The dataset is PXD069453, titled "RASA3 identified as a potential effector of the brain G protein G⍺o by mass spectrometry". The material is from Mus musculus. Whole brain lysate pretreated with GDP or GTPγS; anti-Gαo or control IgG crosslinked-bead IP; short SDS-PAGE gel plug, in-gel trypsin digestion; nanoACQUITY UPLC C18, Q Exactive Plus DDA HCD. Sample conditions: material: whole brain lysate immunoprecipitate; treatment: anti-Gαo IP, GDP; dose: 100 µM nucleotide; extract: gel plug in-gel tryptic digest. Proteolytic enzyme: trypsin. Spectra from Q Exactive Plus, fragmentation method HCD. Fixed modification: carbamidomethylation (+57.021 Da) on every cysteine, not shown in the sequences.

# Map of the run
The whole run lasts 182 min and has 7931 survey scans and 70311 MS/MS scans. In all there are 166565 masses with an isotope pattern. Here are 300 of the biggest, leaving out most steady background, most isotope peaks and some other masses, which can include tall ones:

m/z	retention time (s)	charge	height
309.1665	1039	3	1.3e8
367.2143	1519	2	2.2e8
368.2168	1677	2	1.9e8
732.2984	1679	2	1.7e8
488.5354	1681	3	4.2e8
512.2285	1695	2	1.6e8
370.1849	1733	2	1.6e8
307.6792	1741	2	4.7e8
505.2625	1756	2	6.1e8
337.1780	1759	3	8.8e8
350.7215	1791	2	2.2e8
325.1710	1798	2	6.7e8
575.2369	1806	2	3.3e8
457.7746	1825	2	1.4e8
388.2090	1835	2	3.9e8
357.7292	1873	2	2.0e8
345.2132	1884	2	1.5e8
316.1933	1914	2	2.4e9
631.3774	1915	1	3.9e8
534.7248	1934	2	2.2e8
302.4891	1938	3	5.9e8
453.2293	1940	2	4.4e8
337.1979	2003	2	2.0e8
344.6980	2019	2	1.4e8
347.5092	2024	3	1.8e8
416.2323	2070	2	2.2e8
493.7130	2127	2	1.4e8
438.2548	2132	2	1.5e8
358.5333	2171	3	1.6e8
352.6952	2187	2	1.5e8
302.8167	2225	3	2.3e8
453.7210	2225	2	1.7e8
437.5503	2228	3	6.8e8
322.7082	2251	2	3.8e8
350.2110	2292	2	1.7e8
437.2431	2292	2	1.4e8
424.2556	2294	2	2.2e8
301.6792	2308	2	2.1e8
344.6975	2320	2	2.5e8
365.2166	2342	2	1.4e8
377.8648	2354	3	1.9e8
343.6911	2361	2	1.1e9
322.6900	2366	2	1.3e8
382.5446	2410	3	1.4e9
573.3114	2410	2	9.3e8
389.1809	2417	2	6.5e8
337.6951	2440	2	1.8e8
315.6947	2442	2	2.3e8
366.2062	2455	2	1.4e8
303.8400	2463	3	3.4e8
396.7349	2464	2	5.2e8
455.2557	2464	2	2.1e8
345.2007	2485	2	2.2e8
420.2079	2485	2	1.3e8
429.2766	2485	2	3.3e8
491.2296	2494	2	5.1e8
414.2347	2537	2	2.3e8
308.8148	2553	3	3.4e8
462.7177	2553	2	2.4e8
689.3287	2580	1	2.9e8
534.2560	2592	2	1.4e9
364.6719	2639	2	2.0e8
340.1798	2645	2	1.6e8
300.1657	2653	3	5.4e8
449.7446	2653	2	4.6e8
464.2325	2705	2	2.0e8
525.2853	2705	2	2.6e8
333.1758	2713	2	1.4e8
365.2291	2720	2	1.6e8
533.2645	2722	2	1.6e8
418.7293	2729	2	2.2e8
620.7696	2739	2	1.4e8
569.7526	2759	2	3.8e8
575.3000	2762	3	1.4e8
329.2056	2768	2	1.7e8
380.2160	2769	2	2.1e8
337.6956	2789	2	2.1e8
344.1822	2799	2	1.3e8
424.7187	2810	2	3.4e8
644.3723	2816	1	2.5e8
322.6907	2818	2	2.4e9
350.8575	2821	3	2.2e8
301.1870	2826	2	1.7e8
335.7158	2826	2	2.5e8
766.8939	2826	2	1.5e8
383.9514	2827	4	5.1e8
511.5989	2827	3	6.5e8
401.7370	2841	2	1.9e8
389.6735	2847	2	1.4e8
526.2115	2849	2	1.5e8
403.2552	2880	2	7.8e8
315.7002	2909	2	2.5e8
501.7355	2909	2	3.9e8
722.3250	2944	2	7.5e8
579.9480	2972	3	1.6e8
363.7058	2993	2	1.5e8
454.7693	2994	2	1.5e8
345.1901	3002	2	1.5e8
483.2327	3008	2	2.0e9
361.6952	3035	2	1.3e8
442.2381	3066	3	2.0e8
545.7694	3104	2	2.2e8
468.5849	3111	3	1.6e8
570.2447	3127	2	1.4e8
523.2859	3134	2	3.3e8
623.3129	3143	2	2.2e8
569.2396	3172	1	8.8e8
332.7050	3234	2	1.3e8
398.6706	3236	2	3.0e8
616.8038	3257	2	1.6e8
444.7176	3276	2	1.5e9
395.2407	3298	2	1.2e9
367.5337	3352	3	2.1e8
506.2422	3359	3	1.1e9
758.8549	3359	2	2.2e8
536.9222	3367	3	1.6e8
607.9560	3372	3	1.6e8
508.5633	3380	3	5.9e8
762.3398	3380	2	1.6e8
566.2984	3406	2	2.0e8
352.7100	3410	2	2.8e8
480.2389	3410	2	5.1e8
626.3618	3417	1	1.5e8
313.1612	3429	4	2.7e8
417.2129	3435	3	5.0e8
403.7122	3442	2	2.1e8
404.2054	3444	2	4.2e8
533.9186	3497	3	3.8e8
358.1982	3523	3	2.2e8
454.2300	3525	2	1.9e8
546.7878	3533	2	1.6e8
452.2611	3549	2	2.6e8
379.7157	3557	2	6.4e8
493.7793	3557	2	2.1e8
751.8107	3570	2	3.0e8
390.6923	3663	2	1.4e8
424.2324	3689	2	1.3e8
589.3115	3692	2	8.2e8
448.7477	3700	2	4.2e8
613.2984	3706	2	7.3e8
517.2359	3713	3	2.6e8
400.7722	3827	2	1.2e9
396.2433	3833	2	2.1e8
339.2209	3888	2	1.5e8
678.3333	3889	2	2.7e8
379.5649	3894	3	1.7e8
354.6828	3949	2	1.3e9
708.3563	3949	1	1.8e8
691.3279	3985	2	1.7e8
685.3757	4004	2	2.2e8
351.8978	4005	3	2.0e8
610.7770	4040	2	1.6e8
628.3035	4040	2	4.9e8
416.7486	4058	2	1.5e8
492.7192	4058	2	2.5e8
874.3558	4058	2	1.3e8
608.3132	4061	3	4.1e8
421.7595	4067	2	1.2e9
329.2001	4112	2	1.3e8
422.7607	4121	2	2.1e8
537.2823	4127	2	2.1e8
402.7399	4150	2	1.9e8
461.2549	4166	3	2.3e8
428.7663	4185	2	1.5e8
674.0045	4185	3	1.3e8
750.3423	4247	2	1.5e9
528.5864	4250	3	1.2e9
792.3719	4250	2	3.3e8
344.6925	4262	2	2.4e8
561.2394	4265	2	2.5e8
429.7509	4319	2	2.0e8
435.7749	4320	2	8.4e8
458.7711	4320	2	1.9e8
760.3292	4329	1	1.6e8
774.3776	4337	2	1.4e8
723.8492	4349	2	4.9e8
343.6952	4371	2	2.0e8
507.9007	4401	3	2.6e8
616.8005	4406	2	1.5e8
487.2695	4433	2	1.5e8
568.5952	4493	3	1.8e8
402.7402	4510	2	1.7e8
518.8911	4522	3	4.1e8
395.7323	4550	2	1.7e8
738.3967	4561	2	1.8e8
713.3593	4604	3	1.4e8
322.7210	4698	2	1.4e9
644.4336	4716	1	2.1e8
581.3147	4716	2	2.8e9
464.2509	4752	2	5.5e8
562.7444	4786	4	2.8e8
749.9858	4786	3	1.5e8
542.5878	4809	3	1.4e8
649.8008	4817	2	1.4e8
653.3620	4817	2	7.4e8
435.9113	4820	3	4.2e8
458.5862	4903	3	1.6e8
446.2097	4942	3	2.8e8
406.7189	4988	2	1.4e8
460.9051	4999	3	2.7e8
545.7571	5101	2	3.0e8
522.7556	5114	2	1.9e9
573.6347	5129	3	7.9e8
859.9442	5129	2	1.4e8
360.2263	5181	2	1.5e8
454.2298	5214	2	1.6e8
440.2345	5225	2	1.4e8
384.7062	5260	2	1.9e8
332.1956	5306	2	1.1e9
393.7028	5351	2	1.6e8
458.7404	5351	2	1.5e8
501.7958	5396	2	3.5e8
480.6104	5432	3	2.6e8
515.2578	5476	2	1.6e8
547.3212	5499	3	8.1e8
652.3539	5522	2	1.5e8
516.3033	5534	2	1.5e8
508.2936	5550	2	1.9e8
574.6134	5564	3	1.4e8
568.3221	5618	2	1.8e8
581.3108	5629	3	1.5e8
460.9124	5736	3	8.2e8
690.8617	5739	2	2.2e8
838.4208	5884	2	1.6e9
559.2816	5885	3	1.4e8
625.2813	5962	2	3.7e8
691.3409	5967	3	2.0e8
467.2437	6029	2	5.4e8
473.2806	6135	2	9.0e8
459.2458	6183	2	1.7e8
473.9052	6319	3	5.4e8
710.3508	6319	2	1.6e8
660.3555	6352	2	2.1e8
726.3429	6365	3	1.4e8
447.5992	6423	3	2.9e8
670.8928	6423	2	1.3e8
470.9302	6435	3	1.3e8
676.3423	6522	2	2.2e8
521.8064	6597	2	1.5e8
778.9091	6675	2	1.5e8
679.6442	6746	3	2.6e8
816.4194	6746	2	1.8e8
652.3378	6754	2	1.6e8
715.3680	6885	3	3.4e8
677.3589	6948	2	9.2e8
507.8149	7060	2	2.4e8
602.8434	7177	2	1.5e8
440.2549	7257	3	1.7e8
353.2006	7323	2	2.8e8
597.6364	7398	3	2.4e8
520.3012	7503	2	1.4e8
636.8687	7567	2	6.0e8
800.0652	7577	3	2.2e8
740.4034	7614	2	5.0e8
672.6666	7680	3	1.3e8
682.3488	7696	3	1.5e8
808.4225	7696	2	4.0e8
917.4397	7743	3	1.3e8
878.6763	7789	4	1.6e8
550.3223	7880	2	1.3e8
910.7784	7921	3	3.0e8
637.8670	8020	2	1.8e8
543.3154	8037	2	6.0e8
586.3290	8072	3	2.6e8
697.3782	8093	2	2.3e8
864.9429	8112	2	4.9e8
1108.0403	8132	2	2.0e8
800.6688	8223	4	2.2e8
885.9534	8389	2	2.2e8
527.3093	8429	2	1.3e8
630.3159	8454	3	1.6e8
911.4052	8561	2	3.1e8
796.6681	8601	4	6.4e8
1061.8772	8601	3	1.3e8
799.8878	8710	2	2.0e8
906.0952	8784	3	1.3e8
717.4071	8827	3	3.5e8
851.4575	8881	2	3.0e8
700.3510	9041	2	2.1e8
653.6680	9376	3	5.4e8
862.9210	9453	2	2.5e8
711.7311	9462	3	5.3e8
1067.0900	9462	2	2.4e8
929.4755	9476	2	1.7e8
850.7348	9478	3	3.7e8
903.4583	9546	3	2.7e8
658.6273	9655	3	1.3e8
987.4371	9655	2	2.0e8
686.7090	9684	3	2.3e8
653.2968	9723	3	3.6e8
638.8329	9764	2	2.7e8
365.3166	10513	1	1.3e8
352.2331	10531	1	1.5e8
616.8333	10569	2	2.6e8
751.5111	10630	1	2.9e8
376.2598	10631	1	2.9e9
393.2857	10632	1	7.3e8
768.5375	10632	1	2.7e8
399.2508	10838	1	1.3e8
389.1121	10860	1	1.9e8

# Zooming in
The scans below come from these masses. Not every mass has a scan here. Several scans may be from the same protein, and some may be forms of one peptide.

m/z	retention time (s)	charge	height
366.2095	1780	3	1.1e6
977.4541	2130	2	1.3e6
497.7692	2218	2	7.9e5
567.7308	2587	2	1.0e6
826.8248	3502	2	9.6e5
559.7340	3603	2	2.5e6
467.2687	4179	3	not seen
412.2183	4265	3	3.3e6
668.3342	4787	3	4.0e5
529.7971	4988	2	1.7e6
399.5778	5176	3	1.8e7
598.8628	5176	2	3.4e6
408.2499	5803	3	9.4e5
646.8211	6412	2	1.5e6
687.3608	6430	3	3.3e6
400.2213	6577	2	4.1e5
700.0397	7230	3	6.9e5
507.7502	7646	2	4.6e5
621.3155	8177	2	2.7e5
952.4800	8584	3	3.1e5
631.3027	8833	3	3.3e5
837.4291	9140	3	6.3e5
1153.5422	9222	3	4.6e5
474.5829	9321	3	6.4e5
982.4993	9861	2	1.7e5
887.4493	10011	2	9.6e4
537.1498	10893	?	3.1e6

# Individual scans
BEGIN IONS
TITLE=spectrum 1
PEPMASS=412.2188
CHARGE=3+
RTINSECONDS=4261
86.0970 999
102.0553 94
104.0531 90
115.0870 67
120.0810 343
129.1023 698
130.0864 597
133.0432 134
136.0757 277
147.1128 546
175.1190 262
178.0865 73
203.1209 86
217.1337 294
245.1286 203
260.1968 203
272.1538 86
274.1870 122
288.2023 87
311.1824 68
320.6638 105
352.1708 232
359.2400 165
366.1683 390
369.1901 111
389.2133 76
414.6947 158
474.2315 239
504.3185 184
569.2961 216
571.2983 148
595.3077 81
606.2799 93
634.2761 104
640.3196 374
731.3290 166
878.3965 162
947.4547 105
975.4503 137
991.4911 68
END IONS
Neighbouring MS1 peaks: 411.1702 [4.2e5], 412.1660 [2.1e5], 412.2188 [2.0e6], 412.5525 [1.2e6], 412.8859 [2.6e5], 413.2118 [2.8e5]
Possible identities:
1. PGRPYCPFIK 90%
Peaks accounted for: 86.0970 -> imm. L/I, 120.0810 -> imm. F, 129.1023 -> y(1)-H2O, 130.0864 -> y(1)-NH3, 133.0432 -> imm. C(cam), 136.0757 -> imm. Y, 147.1128 -> y(1), 217.1337 -> internal-PF-CO, 245.1286 -> internal-PF, 260.1968 -> y(2), 311.1824 -> b(3), 366.1683 -> b(6)++, 414.6947 -> b(7)++, 504.3185 -> y(4), 569.2961 -> y(9)++, 571.2983 -> b(5), 731.3290 -> b(6), 947.4547 -> a(8), 975.4503 -> b(8)

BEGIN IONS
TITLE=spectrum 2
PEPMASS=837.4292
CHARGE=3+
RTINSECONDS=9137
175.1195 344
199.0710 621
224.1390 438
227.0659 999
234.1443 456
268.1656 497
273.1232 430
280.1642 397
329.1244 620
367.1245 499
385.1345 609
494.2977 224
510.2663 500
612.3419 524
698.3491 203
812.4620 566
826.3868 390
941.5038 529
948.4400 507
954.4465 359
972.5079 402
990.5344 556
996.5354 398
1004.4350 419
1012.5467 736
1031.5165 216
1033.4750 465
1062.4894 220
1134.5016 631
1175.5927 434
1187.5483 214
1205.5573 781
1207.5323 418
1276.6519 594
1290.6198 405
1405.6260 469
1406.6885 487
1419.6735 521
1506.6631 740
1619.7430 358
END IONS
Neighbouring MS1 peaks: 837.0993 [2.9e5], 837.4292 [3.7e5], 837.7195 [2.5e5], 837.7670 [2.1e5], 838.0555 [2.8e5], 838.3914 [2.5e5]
Possible identities:
1. NSAEEGLPANSALDNRPKSSSPIR 30%
2. none of these 70%
Peaks accounted for: 175.1195 -> y(1), 273.1232 -> b(3), 280.1642 -> y(5)++, 385.1345 -> b(4)-NH3, 990.5344 -> y(19)++

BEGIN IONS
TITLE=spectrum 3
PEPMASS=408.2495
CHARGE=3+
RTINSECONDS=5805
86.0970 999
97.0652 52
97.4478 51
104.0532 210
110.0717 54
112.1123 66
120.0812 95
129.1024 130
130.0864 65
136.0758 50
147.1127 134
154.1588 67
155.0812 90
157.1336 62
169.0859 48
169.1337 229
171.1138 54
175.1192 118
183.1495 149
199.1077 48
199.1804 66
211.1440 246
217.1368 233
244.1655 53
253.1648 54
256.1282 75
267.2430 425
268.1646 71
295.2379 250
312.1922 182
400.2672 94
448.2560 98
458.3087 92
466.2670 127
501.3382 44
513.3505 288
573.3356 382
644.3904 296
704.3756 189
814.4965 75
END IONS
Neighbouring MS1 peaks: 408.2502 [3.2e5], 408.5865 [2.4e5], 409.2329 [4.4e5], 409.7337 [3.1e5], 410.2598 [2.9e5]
Possible identities:
1. [+26.0157]-LATPGLMIRPK 85%
2. none of these 15%
Protein: Sodium/potassium-transporting ATPase subunit beta-2 (Atp1b2, P14231)
Peaks accounted for: 86.0970 -> imm. L/I, 104.0532 -> imm. M, 112.1123 -> a(1), 129.1024 -> y(1)-H2O, 130.0864 -> y(1)-NH3, 147.1127 -> y(1), 155.0812 -> internal-PG, 171.1138 -> internal-GL, 183.1495 -> a(2), 199.1077 -> internal-TP, 211.1440 -> b(2), 244.1655 -> y(2), 256.1282 -> internal-TPG, 268.1646 -> internal-PGL, 312.1922 -> b(3), 400.2672 -> y(3), 448.2560 -> b(5)-H2O, 466.2670 -> b(5), 513.3505 -> y(4), 644.3904 -> y(5), 814.4965 -> y(7)

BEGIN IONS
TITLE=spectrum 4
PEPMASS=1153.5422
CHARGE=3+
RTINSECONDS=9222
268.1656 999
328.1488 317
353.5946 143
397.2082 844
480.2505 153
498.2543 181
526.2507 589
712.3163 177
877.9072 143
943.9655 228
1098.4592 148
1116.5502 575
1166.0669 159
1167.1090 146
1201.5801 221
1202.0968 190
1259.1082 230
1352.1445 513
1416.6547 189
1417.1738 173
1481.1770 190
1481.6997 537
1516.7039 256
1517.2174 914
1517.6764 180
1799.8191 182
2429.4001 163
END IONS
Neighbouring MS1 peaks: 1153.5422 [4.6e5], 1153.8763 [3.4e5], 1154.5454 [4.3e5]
Possible identities:
1. TEPVAEEGEDAVTMLSAPEALTEEEQEELRR 90%
Protein: Tumor protein D52 (Tpd52, Q62393)
Peaks accounted for: 268.1656 -> internal-PVA, 328.1488 -> b(3), 397.2082 -> internal-EPVA, 480.2505 -> y(7)++, 498.2543 -> b(5), 526.2507 -> internal-PVAEE, 943.9655 -> y(16)++, 1116.5502 -> y(19)++, 1166.0669 -> y(20)++, 1201.5801 -> y(21)++, 1259.1082 -> y(22)++, 1352.1445 -> y(24)++, 1416.6547 -> y(25)++, 1481.1770 -> y(26)++, 1516.7039 -> y(27)++

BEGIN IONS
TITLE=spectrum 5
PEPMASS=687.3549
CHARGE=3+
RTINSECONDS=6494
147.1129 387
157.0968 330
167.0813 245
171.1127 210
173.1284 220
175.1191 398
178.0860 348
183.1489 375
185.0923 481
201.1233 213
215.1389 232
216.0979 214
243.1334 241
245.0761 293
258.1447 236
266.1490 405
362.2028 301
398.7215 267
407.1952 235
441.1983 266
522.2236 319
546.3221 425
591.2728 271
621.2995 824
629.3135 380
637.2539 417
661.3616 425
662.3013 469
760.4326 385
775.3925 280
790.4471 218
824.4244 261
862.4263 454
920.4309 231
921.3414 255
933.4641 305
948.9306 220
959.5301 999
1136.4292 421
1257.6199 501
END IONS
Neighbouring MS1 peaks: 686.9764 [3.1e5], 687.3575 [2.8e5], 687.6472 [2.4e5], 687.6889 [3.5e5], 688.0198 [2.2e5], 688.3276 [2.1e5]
Possible identities:
1. PSSSIQQMEIPLKPAYDR 60%
2. none of these 40%
Protein: Protein TANC2 (Tanc2, A2A690), if the peptide is right
Peaks accounted for: 157.0968 -> a(2), 167.0813 -> b(2)-H2O, 175.1191 -> y(1), 185.0923 -> b(2), 621.2995 -> y(5), 959.5301 -> y(8)

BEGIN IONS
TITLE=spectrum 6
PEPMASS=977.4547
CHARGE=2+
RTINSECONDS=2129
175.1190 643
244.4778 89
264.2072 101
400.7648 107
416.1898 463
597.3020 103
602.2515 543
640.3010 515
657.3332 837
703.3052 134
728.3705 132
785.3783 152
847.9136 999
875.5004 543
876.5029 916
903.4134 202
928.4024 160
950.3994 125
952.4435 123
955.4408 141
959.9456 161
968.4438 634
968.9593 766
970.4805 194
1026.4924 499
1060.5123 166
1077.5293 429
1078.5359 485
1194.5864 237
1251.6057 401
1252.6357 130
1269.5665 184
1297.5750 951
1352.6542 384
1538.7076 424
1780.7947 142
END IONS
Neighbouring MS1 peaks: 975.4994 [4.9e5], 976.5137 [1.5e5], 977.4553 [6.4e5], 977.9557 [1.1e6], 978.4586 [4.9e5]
Possible identities:
1. SGDRGETGPAGPSGAP[+15.9949]GP[+15.9949]AGAR 35%
2. none of these 65%
Protein: Collagen alpha-1(III) chain (Col3a1, P08121), if the peptide is right
Peaks accounted for: 175.1190 -> y(1), 416.1898 -> b(4), 602.2515 -> b(6), 640.3010 -> y(7)-NH3, 657.3332 -> y(7), 703.3052 -> b(7), 728.3705 -> y(8), 785.3783 -> y(9), 847.9136 -> y(19)++, 928.4024 -> b(10), 952.4435 -> y(11)-NH3, 968.4438 -> precursor-H2O++, 1026.4924 -> y(12), 1194.5864 -> y(14), 1251.6057 -> y(15), 1297.5750 -> b(15), 1352.6542 -> y(16), 1538.7076 -> y(18)

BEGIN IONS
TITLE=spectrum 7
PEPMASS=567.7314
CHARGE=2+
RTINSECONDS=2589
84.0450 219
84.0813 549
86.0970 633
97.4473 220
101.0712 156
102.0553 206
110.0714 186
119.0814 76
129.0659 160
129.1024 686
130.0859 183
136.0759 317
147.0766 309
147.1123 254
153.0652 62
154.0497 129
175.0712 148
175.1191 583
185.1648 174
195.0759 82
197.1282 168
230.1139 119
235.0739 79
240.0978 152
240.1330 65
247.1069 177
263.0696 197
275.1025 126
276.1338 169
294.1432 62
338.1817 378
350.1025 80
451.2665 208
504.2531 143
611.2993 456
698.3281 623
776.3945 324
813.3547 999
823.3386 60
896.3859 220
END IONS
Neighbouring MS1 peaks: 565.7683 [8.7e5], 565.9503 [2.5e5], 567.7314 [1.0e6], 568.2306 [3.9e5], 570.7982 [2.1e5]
Possible identities:
1. SSM[+15.9949]DSCLYR 99%
Protein: Protein TANC2 (Tanc2, A2A690)
Peaks accounted for: 86.0970 -> imm. L/I, 136.0759 -> imm. Y, 147.0766 -> a(2), 175.0712 -> b(2), 175.1191 -> y(1), 235.0739 -> internal-SM[+15.9949], 263.0696 -> internal-M[+15.9949]D, 338.1817 -> y(2), 350.1025 -> internal-SM[+15.9949]D, 451.2665 -> y(3), 611.2993 -> y(4), 698.3281 -> y(5), 813.3547 -> y(6), 896.3859 -> y(7)-CH4SO

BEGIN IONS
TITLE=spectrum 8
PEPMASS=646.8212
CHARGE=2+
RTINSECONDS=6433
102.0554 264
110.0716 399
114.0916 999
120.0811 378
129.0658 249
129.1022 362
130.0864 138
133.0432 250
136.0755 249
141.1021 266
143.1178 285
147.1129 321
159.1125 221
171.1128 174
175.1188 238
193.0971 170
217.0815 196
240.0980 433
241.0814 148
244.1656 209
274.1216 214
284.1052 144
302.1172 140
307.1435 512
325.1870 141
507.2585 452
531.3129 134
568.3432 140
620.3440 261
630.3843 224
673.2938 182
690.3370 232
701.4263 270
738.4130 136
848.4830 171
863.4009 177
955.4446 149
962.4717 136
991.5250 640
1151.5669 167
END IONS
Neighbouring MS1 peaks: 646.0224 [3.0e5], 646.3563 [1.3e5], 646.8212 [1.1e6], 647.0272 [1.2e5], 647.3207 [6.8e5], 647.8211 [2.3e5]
Possible identities:
1. [+42.0106]-VCGSNLLSICK 85%
2. none of these 15%
Protein: Myelin proteolipid protein (Plp1, P60202)
Peaks accounted for: 114.0916 -> a(1), 129.1022 -> y(1)-H2O, 130.0864 -> y(1)-NH3, 133.0432 -> imm. C(cam), 147.1129 -> y(1), 274.1216 -> a(2), 284.1052 -> b(2)-H2O, 302.1172 -> b(2), 307.1435 -> y(2), 507.2585 -> y(4), 620.3440 -> y(5), 673.2938 -> b(6), 991.5250 -> y(9)

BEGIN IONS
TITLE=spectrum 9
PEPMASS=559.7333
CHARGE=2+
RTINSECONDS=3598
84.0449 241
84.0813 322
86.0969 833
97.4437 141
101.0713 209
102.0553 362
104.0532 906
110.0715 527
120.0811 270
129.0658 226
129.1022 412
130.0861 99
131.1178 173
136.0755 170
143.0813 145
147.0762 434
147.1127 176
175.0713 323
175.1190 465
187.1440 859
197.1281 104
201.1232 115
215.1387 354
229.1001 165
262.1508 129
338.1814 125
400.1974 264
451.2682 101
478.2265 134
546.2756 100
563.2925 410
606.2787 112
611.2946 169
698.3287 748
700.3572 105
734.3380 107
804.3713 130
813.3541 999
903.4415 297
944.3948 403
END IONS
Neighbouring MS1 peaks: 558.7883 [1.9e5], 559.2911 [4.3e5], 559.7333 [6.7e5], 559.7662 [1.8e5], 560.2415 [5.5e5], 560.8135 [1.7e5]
Against scan 7, this peptide measures about 16.00 Da lighter. Recurring here: that scan's b(2), y(1), y(2), y(3), y(4), y(5) and y(6).
Possible identities:
1. SSMDSCLYR 99%
Protein: Protein TANC2 (Tanc2, A2A690)
Peaks accounted for: 86.0969 -> imm. L/I, 104.0532 -> imm. M, 136.0755 -> imm. Y, 147.0762 -> a(2), 175.0713 -> b(2), 175.1190 -> y(1), 338.1814 -> y(2), 451.2682 -> y(3), 611.2946 -> y(4), 698.3287 -> y(5), 813.3541 -> y(6), 944.3948 -> y(7)

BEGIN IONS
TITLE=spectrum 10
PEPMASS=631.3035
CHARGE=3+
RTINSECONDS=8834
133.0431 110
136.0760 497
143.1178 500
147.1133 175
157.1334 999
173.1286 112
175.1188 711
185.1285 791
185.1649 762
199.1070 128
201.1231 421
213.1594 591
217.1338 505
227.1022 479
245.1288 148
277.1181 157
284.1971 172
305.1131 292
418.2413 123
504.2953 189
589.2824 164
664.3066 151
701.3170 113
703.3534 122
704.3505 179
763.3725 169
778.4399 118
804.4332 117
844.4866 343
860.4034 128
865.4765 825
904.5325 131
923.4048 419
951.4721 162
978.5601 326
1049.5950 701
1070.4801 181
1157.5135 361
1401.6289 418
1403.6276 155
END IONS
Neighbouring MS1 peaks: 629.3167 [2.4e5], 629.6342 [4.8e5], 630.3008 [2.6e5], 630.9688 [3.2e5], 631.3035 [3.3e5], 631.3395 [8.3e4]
Possible identities:
1. IAASFPFSFCVMDKDR selected as M+1 99%
Protein: RAS guanyl-releasing protein 1 (Rasgrp1, Q9Z1S3)
Peaks accounted for: 133.0431 -> imm. C(cam), 157.1334 -> a(2), 175.1188 -> y(1), 185.1285 -> b(2), 418.2413 -> y(3), 664.3066 -> y(5), 701.3170 -> y(11)++, 763.3725 -> y(6), 923.4048 -> y(7), 1070.4801 -> y(8), 1157.5135 -> y(9), 1401.6289 -> y(11)

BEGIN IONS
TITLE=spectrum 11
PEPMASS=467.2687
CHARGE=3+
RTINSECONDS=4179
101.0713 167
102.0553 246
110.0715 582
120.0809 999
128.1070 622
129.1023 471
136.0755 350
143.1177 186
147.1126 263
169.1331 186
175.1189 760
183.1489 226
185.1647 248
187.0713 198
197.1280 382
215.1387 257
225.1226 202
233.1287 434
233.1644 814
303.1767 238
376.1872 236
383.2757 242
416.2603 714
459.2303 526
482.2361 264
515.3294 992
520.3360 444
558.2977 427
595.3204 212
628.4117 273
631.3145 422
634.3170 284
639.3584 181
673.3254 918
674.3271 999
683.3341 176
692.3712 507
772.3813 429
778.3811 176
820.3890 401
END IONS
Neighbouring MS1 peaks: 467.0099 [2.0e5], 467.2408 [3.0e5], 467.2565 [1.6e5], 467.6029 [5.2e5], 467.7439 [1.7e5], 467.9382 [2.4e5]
Possible identities:
1. KQEEVSAIVIQR 90%
Protein: Sodium channel protein type 2 subunit alpha (Scn2a, B1AWN6)
Peaks accounted for: 101.0713 -> imm. Q, 102.0553 -> imm. E, 175.1189 -> y(1), 303.1767 -> y(2), 416.2603 -> y(3), 515.3294 -> y(4), 628.4117 -> y(5), 683.3341 -> b(6)-H2O, 772.3813 -> b(7)

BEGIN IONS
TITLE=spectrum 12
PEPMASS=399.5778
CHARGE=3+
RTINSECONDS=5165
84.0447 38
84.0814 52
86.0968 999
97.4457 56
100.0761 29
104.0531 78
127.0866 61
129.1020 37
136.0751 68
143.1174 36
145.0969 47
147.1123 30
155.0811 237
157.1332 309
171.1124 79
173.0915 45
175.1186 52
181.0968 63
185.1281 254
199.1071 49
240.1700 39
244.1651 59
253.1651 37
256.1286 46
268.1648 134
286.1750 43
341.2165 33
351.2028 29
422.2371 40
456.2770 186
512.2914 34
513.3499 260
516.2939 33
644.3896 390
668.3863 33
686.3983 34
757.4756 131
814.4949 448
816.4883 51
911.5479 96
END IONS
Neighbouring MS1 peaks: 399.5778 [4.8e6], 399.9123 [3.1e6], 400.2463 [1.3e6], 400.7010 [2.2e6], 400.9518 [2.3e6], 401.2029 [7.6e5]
Compared with scan 3, the neutral mass is about 26.02 Da lighter. Shared peaks include that scan's y(1), y(2), y(4), y(5) and y(7). Shifted by that mass: that scan's b(2) to 185.1281, b(3) to 286.1750.
Possible identities:
1. LATPGLMIRPK 99%
Protein: Sodium/potassium-transporting ATPase subunit beta-2 (Atp1b2, P14231)
Peaks accounted for: 84.0814 -> imm. K-NH3, 86.0968 -> imm. L/I, 104.0531 -> imm. M, 127.0866 -> internal-PG-CO, 129.1020 -> y(1)-H2O, 143.1174 -> internal-GL-CO, 145.0969 -> internal-AT-CO, 147.1123 -> y(1), 155.0811 -> internal-PG, 157.1332 -> a(2), 171.1124 -> internal-GL, 173.0915 -> internal-AT, 181.0968 -> internal-TP-H2O, 185.1281 -> b(2), 199.1071 -> internal-TP, 244.1651 -> y(2), 256.1286 -> internal-TPG, 268.1648 -> b(3)-H2O, 286.1750 -> b(3), 422.2371 -> b(5)-H2O, 456.2770 -> y(8)++, 512.2914 -> internal-PGLMI, 513.3499 -> y(4), 644.3896 -> y(5), 668.3863 -> internal-PGLMIR, 757.4756 -> y(6), 814.4949 -> y(7), 911.5479 -> y(8)

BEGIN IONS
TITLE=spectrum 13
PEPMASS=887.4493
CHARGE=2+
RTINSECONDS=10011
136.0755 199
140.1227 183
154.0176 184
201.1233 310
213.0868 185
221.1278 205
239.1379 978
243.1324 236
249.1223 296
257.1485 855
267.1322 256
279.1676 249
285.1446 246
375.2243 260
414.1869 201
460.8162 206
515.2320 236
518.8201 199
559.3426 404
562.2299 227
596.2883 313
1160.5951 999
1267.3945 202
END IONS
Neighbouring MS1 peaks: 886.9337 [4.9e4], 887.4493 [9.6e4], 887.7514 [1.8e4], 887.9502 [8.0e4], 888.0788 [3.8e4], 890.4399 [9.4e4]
Possible identities:
1. [+42.0106]-ELETVCNDVLALLDK 35%
2. none of these 65%
Protein: 14-3-3 protein eta (Ywhah, P68510), if the peptide is right
Peaks accounted for: 201.1233 -> internal-TV, 243.1324 -> internal-LE, 257.1485 -> a(2), 267.1322 -> b(2)-H2O, 285.1446 -> b(2), 375.2243 -> y(3), 414.1869 -> b(3), 515.2320 -> b(4), 559.3426 -> y(5), 596.2883 -> b(5)-H2O, 1160.5951 -> y(10)

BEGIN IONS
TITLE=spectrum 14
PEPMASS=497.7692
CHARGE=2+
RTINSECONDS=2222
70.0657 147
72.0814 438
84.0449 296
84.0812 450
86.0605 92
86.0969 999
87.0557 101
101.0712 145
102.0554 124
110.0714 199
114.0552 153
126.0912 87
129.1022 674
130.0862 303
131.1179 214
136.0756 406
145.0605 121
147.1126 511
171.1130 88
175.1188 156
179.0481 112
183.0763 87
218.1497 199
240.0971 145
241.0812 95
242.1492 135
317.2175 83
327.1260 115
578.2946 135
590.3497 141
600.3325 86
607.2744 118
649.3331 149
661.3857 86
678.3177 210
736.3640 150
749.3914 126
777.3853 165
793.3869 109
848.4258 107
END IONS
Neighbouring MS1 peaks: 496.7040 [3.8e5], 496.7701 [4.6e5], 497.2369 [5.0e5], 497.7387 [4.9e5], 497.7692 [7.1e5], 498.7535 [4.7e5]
Possible identities:
1. RTFDSAVAK 75%
2. none of these 25%
Protein: MICOS complex subunit Mic60 (Immt, Q8CAQ8), if the peptide is right
Peaks accounted for: 72.0814 -> imm. V, 84.0812 -> imm. K-NH3, 129.1022 -> y(1)-H2O, 130.0862 -> y(1)-NH3, 147.1126 -> y(1), 218.1497 -> y(2), 242.1492 -> internal-AVA, 317.2175 -> y(3), 607.2744 -> b(5), 678.3177 -> b(6), 749.3914 -> a(7), 777.3853 -> b(7), 848.4258 -> b(8)

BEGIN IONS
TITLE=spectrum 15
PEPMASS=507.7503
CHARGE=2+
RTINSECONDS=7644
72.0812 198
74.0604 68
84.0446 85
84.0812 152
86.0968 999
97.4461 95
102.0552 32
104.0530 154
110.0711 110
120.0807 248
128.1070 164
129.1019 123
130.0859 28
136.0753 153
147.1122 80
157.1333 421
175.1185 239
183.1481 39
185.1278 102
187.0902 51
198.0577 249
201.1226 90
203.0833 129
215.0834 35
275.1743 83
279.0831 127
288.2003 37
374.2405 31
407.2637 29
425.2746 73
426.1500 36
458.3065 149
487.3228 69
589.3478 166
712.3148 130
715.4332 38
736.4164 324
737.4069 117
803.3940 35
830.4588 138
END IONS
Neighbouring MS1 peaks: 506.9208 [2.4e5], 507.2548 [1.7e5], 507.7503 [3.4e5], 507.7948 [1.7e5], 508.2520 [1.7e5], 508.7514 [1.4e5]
Possible identities:
1. M[+15.9949]MFMGLIR 60%
2. MM[+15.9949]FMGLIR 40%
Protein: Peroxiredoxin-like 2A (Prxl2a, Q9CYH2)
Peaks accounted for (first sequence): 86.0968 -> imm. L/I, 104.0530 -> imm. M, 120.0807 -> imm. F, 175.1185 -> y(1), 215.0834 -> b(2)-CH4SO, 279.0831 -> b(2), 288.2003 -> y(2), 426.1500 -> b(3), 458.3065 -> y(4), 589.3478 -> y(5), 736.4164 -> y(6)

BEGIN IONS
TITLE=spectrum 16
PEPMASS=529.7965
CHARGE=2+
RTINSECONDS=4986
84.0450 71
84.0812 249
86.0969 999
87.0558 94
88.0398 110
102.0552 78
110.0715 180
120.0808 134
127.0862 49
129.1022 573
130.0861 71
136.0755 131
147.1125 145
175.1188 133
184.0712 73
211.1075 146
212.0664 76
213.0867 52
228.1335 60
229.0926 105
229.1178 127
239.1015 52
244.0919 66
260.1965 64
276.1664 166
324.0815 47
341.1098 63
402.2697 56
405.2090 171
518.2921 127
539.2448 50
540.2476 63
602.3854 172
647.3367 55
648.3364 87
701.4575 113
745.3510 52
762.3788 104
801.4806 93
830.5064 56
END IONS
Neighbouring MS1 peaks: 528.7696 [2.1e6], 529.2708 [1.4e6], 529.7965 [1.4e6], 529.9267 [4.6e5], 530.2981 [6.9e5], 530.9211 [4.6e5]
Possible identities:
1. NNEVSLAALK 99%
Protein: Protein MON2 homolog (Mon2, Q80TL7)
Peaks accounted for: 84.0450 -> imm. E-H2O, 84.0812 -> imm. K-NH3, 86.0969 -> imm. L/I, 87.0558 -> a(1), 102.0552 -> imm. E, 129.1022 -> y(1)-H2O, 130.0861 -> y(1)-NH3, 147.1125 -> y(1), 212.0664 -> b(2)-NH3, 229.0926 -> b(2), 260.1965 -> y(2), 341.1098 -> b(3)-NH3, 402.2697 -> y(4), 602.3854 -> y(6), 701.4575 -> y(7)

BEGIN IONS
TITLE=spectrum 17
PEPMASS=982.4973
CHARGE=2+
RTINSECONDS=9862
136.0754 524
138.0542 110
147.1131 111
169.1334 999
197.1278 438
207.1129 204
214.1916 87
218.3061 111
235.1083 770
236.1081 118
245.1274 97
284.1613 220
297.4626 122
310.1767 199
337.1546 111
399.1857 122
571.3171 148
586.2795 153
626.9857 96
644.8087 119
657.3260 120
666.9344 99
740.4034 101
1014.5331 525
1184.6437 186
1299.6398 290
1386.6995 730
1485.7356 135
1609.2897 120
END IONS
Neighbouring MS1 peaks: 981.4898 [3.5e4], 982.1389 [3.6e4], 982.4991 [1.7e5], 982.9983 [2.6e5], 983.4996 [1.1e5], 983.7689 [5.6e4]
Possible identities:
1. YAFPVSN[+0.9840]GLPLFAFEYK 95%
Protein: Phosphatidylinositol-3,5-bisphosphate 3-phosphatase MTMR2 (Mtmr2, Q9Z2D1)
Peaks accounted for: 136.0754 -> imm. Y, 147.1131 -> y(1), 169.1334 -> internal-PV-CO, 197.1278 -> internal-PV, 207.1129 -> a(2), 235.1083 -> b(2), 245.1274 -> internal-FP, 284.1613 -> internal-PVS, 310.1767 -> y(2), 399.1857 -> internal-PVSN[+0.9840], 657.3260 -> y(5), 1014.5331 -> y(8), 1184.6437 -> y(10), 1386.6995 -> y(12)

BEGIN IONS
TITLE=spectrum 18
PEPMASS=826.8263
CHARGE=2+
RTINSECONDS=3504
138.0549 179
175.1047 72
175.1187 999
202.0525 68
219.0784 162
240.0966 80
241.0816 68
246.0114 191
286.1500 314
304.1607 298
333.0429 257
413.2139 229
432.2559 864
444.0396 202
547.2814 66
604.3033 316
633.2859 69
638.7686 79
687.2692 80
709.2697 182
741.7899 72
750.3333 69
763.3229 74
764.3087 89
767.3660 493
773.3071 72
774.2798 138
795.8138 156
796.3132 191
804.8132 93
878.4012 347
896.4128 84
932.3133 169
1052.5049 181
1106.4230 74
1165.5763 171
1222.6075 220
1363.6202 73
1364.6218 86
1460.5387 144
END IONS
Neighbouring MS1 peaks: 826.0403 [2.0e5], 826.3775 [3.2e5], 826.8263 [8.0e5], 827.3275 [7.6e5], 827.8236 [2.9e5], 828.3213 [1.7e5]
Possible identities: no confident match

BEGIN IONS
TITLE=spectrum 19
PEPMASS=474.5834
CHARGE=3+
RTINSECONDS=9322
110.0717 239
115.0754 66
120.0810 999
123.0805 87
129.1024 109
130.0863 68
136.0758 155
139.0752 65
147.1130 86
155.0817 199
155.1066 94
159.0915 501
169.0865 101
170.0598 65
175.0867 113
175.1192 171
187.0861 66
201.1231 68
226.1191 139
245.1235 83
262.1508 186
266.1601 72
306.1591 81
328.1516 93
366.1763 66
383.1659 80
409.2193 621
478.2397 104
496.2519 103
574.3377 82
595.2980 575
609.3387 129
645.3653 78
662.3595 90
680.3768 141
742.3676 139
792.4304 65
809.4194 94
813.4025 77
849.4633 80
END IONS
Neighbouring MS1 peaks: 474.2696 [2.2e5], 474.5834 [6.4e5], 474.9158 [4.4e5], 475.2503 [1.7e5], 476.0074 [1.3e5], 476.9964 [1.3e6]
Possible identities:
1. SGHTLLAFWFSR 99%
Protein: Protein TANC2 (Tanc2, A2A690)
Peaks accounted for: 110.0717 -> imm. H, 120.0810 -> imm. F, 159.0915 -> imm. W, 175.1192 -> y(1), 245.1235 -> y(2)-NH3, 262.1508 -> y(2), 383.1659 -> b(4), 409.2193 -> y(3), 478.2397 -> b(5)-H2O, 496.2519 -> b(5), 595.2980 -> y(4), 609.3387 -> b(6), 662.3595 -> b(7)-H2O, 680.3768 -> b(7), 742.3676 -> y(5), 813.4025 -> y(6)

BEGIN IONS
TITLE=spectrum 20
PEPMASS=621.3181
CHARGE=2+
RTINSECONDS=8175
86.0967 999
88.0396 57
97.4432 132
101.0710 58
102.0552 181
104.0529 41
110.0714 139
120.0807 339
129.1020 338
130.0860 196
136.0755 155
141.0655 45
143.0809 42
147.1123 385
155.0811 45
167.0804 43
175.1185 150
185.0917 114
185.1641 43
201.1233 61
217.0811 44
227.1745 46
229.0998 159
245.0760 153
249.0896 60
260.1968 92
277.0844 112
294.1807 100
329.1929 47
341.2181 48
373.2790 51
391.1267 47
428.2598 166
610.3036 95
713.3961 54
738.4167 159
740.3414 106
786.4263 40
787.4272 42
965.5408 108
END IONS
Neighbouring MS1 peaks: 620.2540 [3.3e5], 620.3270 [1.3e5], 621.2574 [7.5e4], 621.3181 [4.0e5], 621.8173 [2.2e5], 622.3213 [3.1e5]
Possible identities:
1. M[+15.9949]ENLSMFLIK 99%
Protein: Protein TANC2 (Tanc2, A2A690)
Peaks accounted for: 86.0967 -> imm. L/I, 102.0552 -> imm. E, 104.0529 -> imm. M, 120.0807 -> imm. F, 129.1020 -> y(1)-H2O, 130.0860 -> y(1)-NH3, 147.1123 -> y(1), 201.1233 -> internal-LS, 227.1745 -> internal-LI, 249.0896 -> a(2), 260.1968 -> y(2), 277.0844 -> b(2), 373.2790 -> y(3), 391.1267 -> b(3), 738.4167 -> y(6), 965.5408 -> y(8)

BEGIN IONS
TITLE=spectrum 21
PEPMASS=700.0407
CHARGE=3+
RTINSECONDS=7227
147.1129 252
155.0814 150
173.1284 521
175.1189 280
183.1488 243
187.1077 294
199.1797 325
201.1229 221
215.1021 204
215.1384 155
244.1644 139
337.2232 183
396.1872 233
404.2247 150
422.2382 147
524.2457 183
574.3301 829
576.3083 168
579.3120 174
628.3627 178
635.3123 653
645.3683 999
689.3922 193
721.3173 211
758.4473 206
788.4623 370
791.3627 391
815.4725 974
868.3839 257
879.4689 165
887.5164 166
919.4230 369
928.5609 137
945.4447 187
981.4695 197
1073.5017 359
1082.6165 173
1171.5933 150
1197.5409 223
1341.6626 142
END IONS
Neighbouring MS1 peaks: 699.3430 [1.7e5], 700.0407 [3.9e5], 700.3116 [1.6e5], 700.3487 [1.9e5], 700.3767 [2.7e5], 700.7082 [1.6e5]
Possible identities:
1. GPP[+15.9949]GAQGPPGSPGPLGIAGLTGAR 70%
2. none of these 30%
Protein: Collagen alpha-1(III) chain (Col3a1, P08121), if the peptide is right
Peaks accounted for: 155.0814 -> b(2), 175.1189 -> y(1), 215.1384 -> internal-LT, 396.1872 -> b(5), 404.2247 -> y(4), 422.2382 -> internal-PGPLG, 524.2457 -> b(6), 574.3301 -> y(6), 645.3683 -> y(7), 758.4473 -> y(8), 815.4725 -> y(9), 919.4230 -> b(11), 928.5609 -> y(10), 1073.5017 -> b(13)

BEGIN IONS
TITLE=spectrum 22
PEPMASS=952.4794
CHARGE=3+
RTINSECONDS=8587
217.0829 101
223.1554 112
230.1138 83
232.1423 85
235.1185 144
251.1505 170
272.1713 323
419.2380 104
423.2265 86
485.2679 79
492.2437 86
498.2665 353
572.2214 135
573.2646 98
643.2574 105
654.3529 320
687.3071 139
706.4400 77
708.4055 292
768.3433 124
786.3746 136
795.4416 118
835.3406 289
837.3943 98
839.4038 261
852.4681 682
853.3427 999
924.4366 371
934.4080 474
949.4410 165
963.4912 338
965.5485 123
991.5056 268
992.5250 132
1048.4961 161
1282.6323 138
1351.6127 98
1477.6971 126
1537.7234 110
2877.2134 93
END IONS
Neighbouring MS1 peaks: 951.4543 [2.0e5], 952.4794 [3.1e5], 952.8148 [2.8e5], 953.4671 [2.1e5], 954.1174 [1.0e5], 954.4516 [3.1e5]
Possible identities:
1. LTYSIVGSQIQGAPASSFVYVNPEDGR 90%
Protein: Protocadherin gamma-C5 (Pcdhgc5, Q91XW9)
Peaks accounted for: 232.1423 -> y(2), 573.2646 -> y(5), 687.3071 -> y(6), 786.3746 -> y(7), 949.4410 -> y(8), 1537.7234 -> y(14)

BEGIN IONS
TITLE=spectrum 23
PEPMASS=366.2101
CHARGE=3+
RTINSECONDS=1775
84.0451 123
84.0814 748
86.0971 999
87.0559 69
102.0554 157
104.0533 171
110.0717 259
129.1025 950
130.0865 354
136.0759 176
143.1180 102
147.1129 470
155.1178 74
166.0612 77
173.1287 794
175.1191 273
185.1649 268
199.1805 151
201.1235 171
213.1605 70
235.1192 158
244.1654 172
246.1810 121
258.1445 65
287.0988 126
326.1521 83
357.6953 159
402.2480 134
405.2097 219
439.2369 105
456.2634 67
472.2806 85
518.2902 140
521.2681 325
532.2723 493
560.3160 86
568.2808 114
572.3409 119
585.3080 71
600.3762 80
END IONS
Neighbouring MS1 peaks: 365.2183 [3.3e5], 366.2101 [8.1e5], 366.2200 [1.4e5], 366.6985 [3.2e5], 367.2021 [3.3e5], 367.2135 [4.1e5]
Possible identities: not identified

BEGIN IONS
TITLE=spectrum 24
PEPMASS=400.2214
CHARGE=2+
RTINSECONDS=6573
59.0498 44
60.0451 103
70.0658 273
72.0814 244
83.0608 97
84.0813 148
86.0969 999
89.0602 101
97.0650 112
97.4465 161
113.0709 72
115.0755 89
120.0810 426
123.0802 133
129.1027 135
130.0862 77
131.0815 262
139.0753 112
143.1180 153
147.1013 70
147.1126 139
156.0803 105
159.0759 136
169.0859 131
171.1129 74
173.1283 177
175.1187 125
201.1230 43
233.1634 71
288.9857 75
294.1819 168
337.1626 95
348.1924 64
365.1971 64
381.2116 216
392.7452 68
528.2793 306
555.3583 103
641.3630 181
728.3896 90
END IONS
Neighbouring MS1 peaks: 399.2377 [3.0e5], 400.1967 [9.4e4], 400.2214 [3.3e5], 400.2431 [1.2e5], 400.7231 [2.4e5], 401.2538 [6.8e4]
Possible identities:
1. ASLFSFK 99%
Protein: Sodium channel protein type 2 subunit alpha (Scn2a, B1AWN6)
Peaks accounted for: 60.0451 -> imm. S, 84.0813 -> imm. K-NH3, 86.0969 -> imm. L/I, 120.0810 -> imm. F, 129.1027 -> y(1)-H2O, 130.0862 -> y(1)-NH3, 131.0815 -> a(2), 147.1126 -> y(1), 159.0759 -> b(2), 173.1283 -> internal-SL-CO, 201.1230 -> internal-SL, 294.1819 -> y(2), 348.1924 -> internal-SLF, 381.2116 -> y(3), 528.2793 -> y(4), 641.3630 -> y(5), 728.3896 -> y(6)

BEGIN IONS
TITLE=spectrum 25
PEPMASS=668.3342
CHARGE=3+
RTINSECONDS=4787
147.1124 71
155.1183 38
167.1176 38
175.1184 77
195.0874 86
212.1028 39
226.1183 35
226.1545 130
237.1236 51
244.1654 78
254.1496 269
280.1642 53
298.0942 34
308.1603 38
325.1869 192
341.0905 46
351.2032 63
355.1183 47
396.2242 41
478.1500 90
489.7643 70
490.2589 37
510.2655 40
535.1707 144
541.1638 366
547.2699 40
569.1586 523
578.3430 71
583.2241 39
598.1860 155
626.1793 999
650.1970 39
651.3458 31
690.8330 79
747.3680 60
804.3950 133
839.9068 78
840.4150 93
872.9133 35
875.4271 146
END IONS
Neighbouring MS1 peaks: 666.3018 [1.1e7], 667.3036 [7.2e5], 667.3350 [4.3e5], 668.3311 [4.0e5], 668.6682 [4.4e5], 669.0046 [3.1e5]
Possible identities:
1. [+26.0157]-INAANIATDDERDKFAGR 75%
2. none of these 25%
Protein: Sodium/potassium-transporting ATPase subunit beta-2 (Atp1b2, P14231), if the peptide is right
Peaks accounted for: 175.1184 -> y(1), 226.1545 -> a(2), 237.1236 -> b(2)-NH3, 254.1496 -> b(2), 308.1603 -> b(3)-NH3, 325.1869 -> b(3), 396.2242 -> b(4), 489.7643 -> y(8)++, 510.2655 -> b(5), 547.2699 -> y(9)++, 578.3430 -> y(5), 690.8330 -> y(12)++, 747.3680 -> y(13)++, 804.3950 -> y(14)++, 839.9068 -> y(15)++, 840.4150 -> y(15)++ 13C, 875.4271 -> y(16)++

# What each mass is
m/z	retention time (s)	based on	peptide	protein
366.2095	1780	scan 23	unlabelled	-
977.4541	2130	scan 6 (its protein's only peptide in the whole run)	SGDRGETGPAGPSGAP[+15.9949]GP[+15.9949]AGAR (only a guess)	Col3a1, if the peptide is right (rests on one peptide)
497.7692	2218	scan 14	RTFDSAVAK (uncertain)	Immt, if the peptide is right
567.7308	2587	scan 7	SSM[+15.9949]DSCLYR	Tanc2
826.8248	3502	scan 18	unlabelled	-
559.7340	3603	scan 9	SSMDSCLYR	Tanc2
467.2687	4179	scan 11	KQEEVSAIVIQR	Scn2a
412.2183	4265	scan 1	PGRPYCPFIK	-
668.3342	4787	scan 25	[+26.0157]-INAANIATDDERDKFAGR (uncertain)	Atp1b2, if the peptide is right
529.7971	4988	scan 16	NNEVSLAALK	Mon2
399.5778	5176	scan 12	LATPGLMIRPK	Atp1b2
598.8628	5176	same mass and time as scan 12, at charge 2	LATPGLMIRPK	Atp1b2
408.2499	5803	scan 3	[+26.0157]-LATPGLMIRPK	Atp1b2
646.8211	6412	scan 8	[+42.0106]-VCGSNLLSICK	Plp1
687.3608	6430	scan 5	PSSSIQQMEIPLKPAYDR (uncertain)	Tanc2, if the peptide is right
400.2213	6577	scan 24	ASLFSFK	Scn2a
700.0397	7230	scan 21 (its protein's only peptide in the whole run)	GPP[+15.9949]GAQGPPGSPGPLGIAGLTGAR (uncertain)	Col3a1, if the peptide is right (rests on one peptide)
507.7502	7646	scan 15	M[+15.9949]MFMGLIR (site uncertain)	Prxl2a
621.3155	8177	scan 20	M[+15.9949]ENLSMFLIK	Tanc2
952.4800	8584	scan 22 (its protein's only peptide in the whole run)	LTYSIVGSQIQGAPASSFVYVNPEDGR	Pcdhgc5 (rests on one peptide)
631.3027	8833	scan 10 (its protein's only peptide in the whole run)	IAASFPFSFCVMDKDR selected as M+1	Rasgrp1 (rests on one peptide)
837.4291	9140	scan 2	NSAEEGLPANSALDNRPKSSSPIR (only a guess)	-
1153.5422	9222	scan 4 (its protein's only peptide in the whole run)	TEPVAEEGEDAVTMLSAPEALTEEEQEELRR	Tpd52 (rests on one peptide)
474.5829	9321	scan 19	SGHTLLAFWFSR	Tanc2
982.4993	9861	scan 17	YAFPVSN[+0.9840]GLPLFAFEYK	Mtmr2
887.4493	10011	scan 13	[+42.0106]-ELETVCNDVLALLDK (only a guess)	Ywhah, if the peptide is right
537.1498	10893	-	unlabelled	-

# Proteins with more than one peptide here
- Scans 7, 9, 19 and 20: 3 peptides of Protein TANC2 (Tanc2, A2A690). These scans cover residues 219-227, 745-754 and 788-799 of its 1994 residues. Scan 5 may belong here too.
- Scans 11 and 24: 2 peptides of Sodium channel protein type 2 subunit alpha (Scn2a, B1AWN6). These scans cover residues 575-581 and 1904-1915 of its 2006 residues.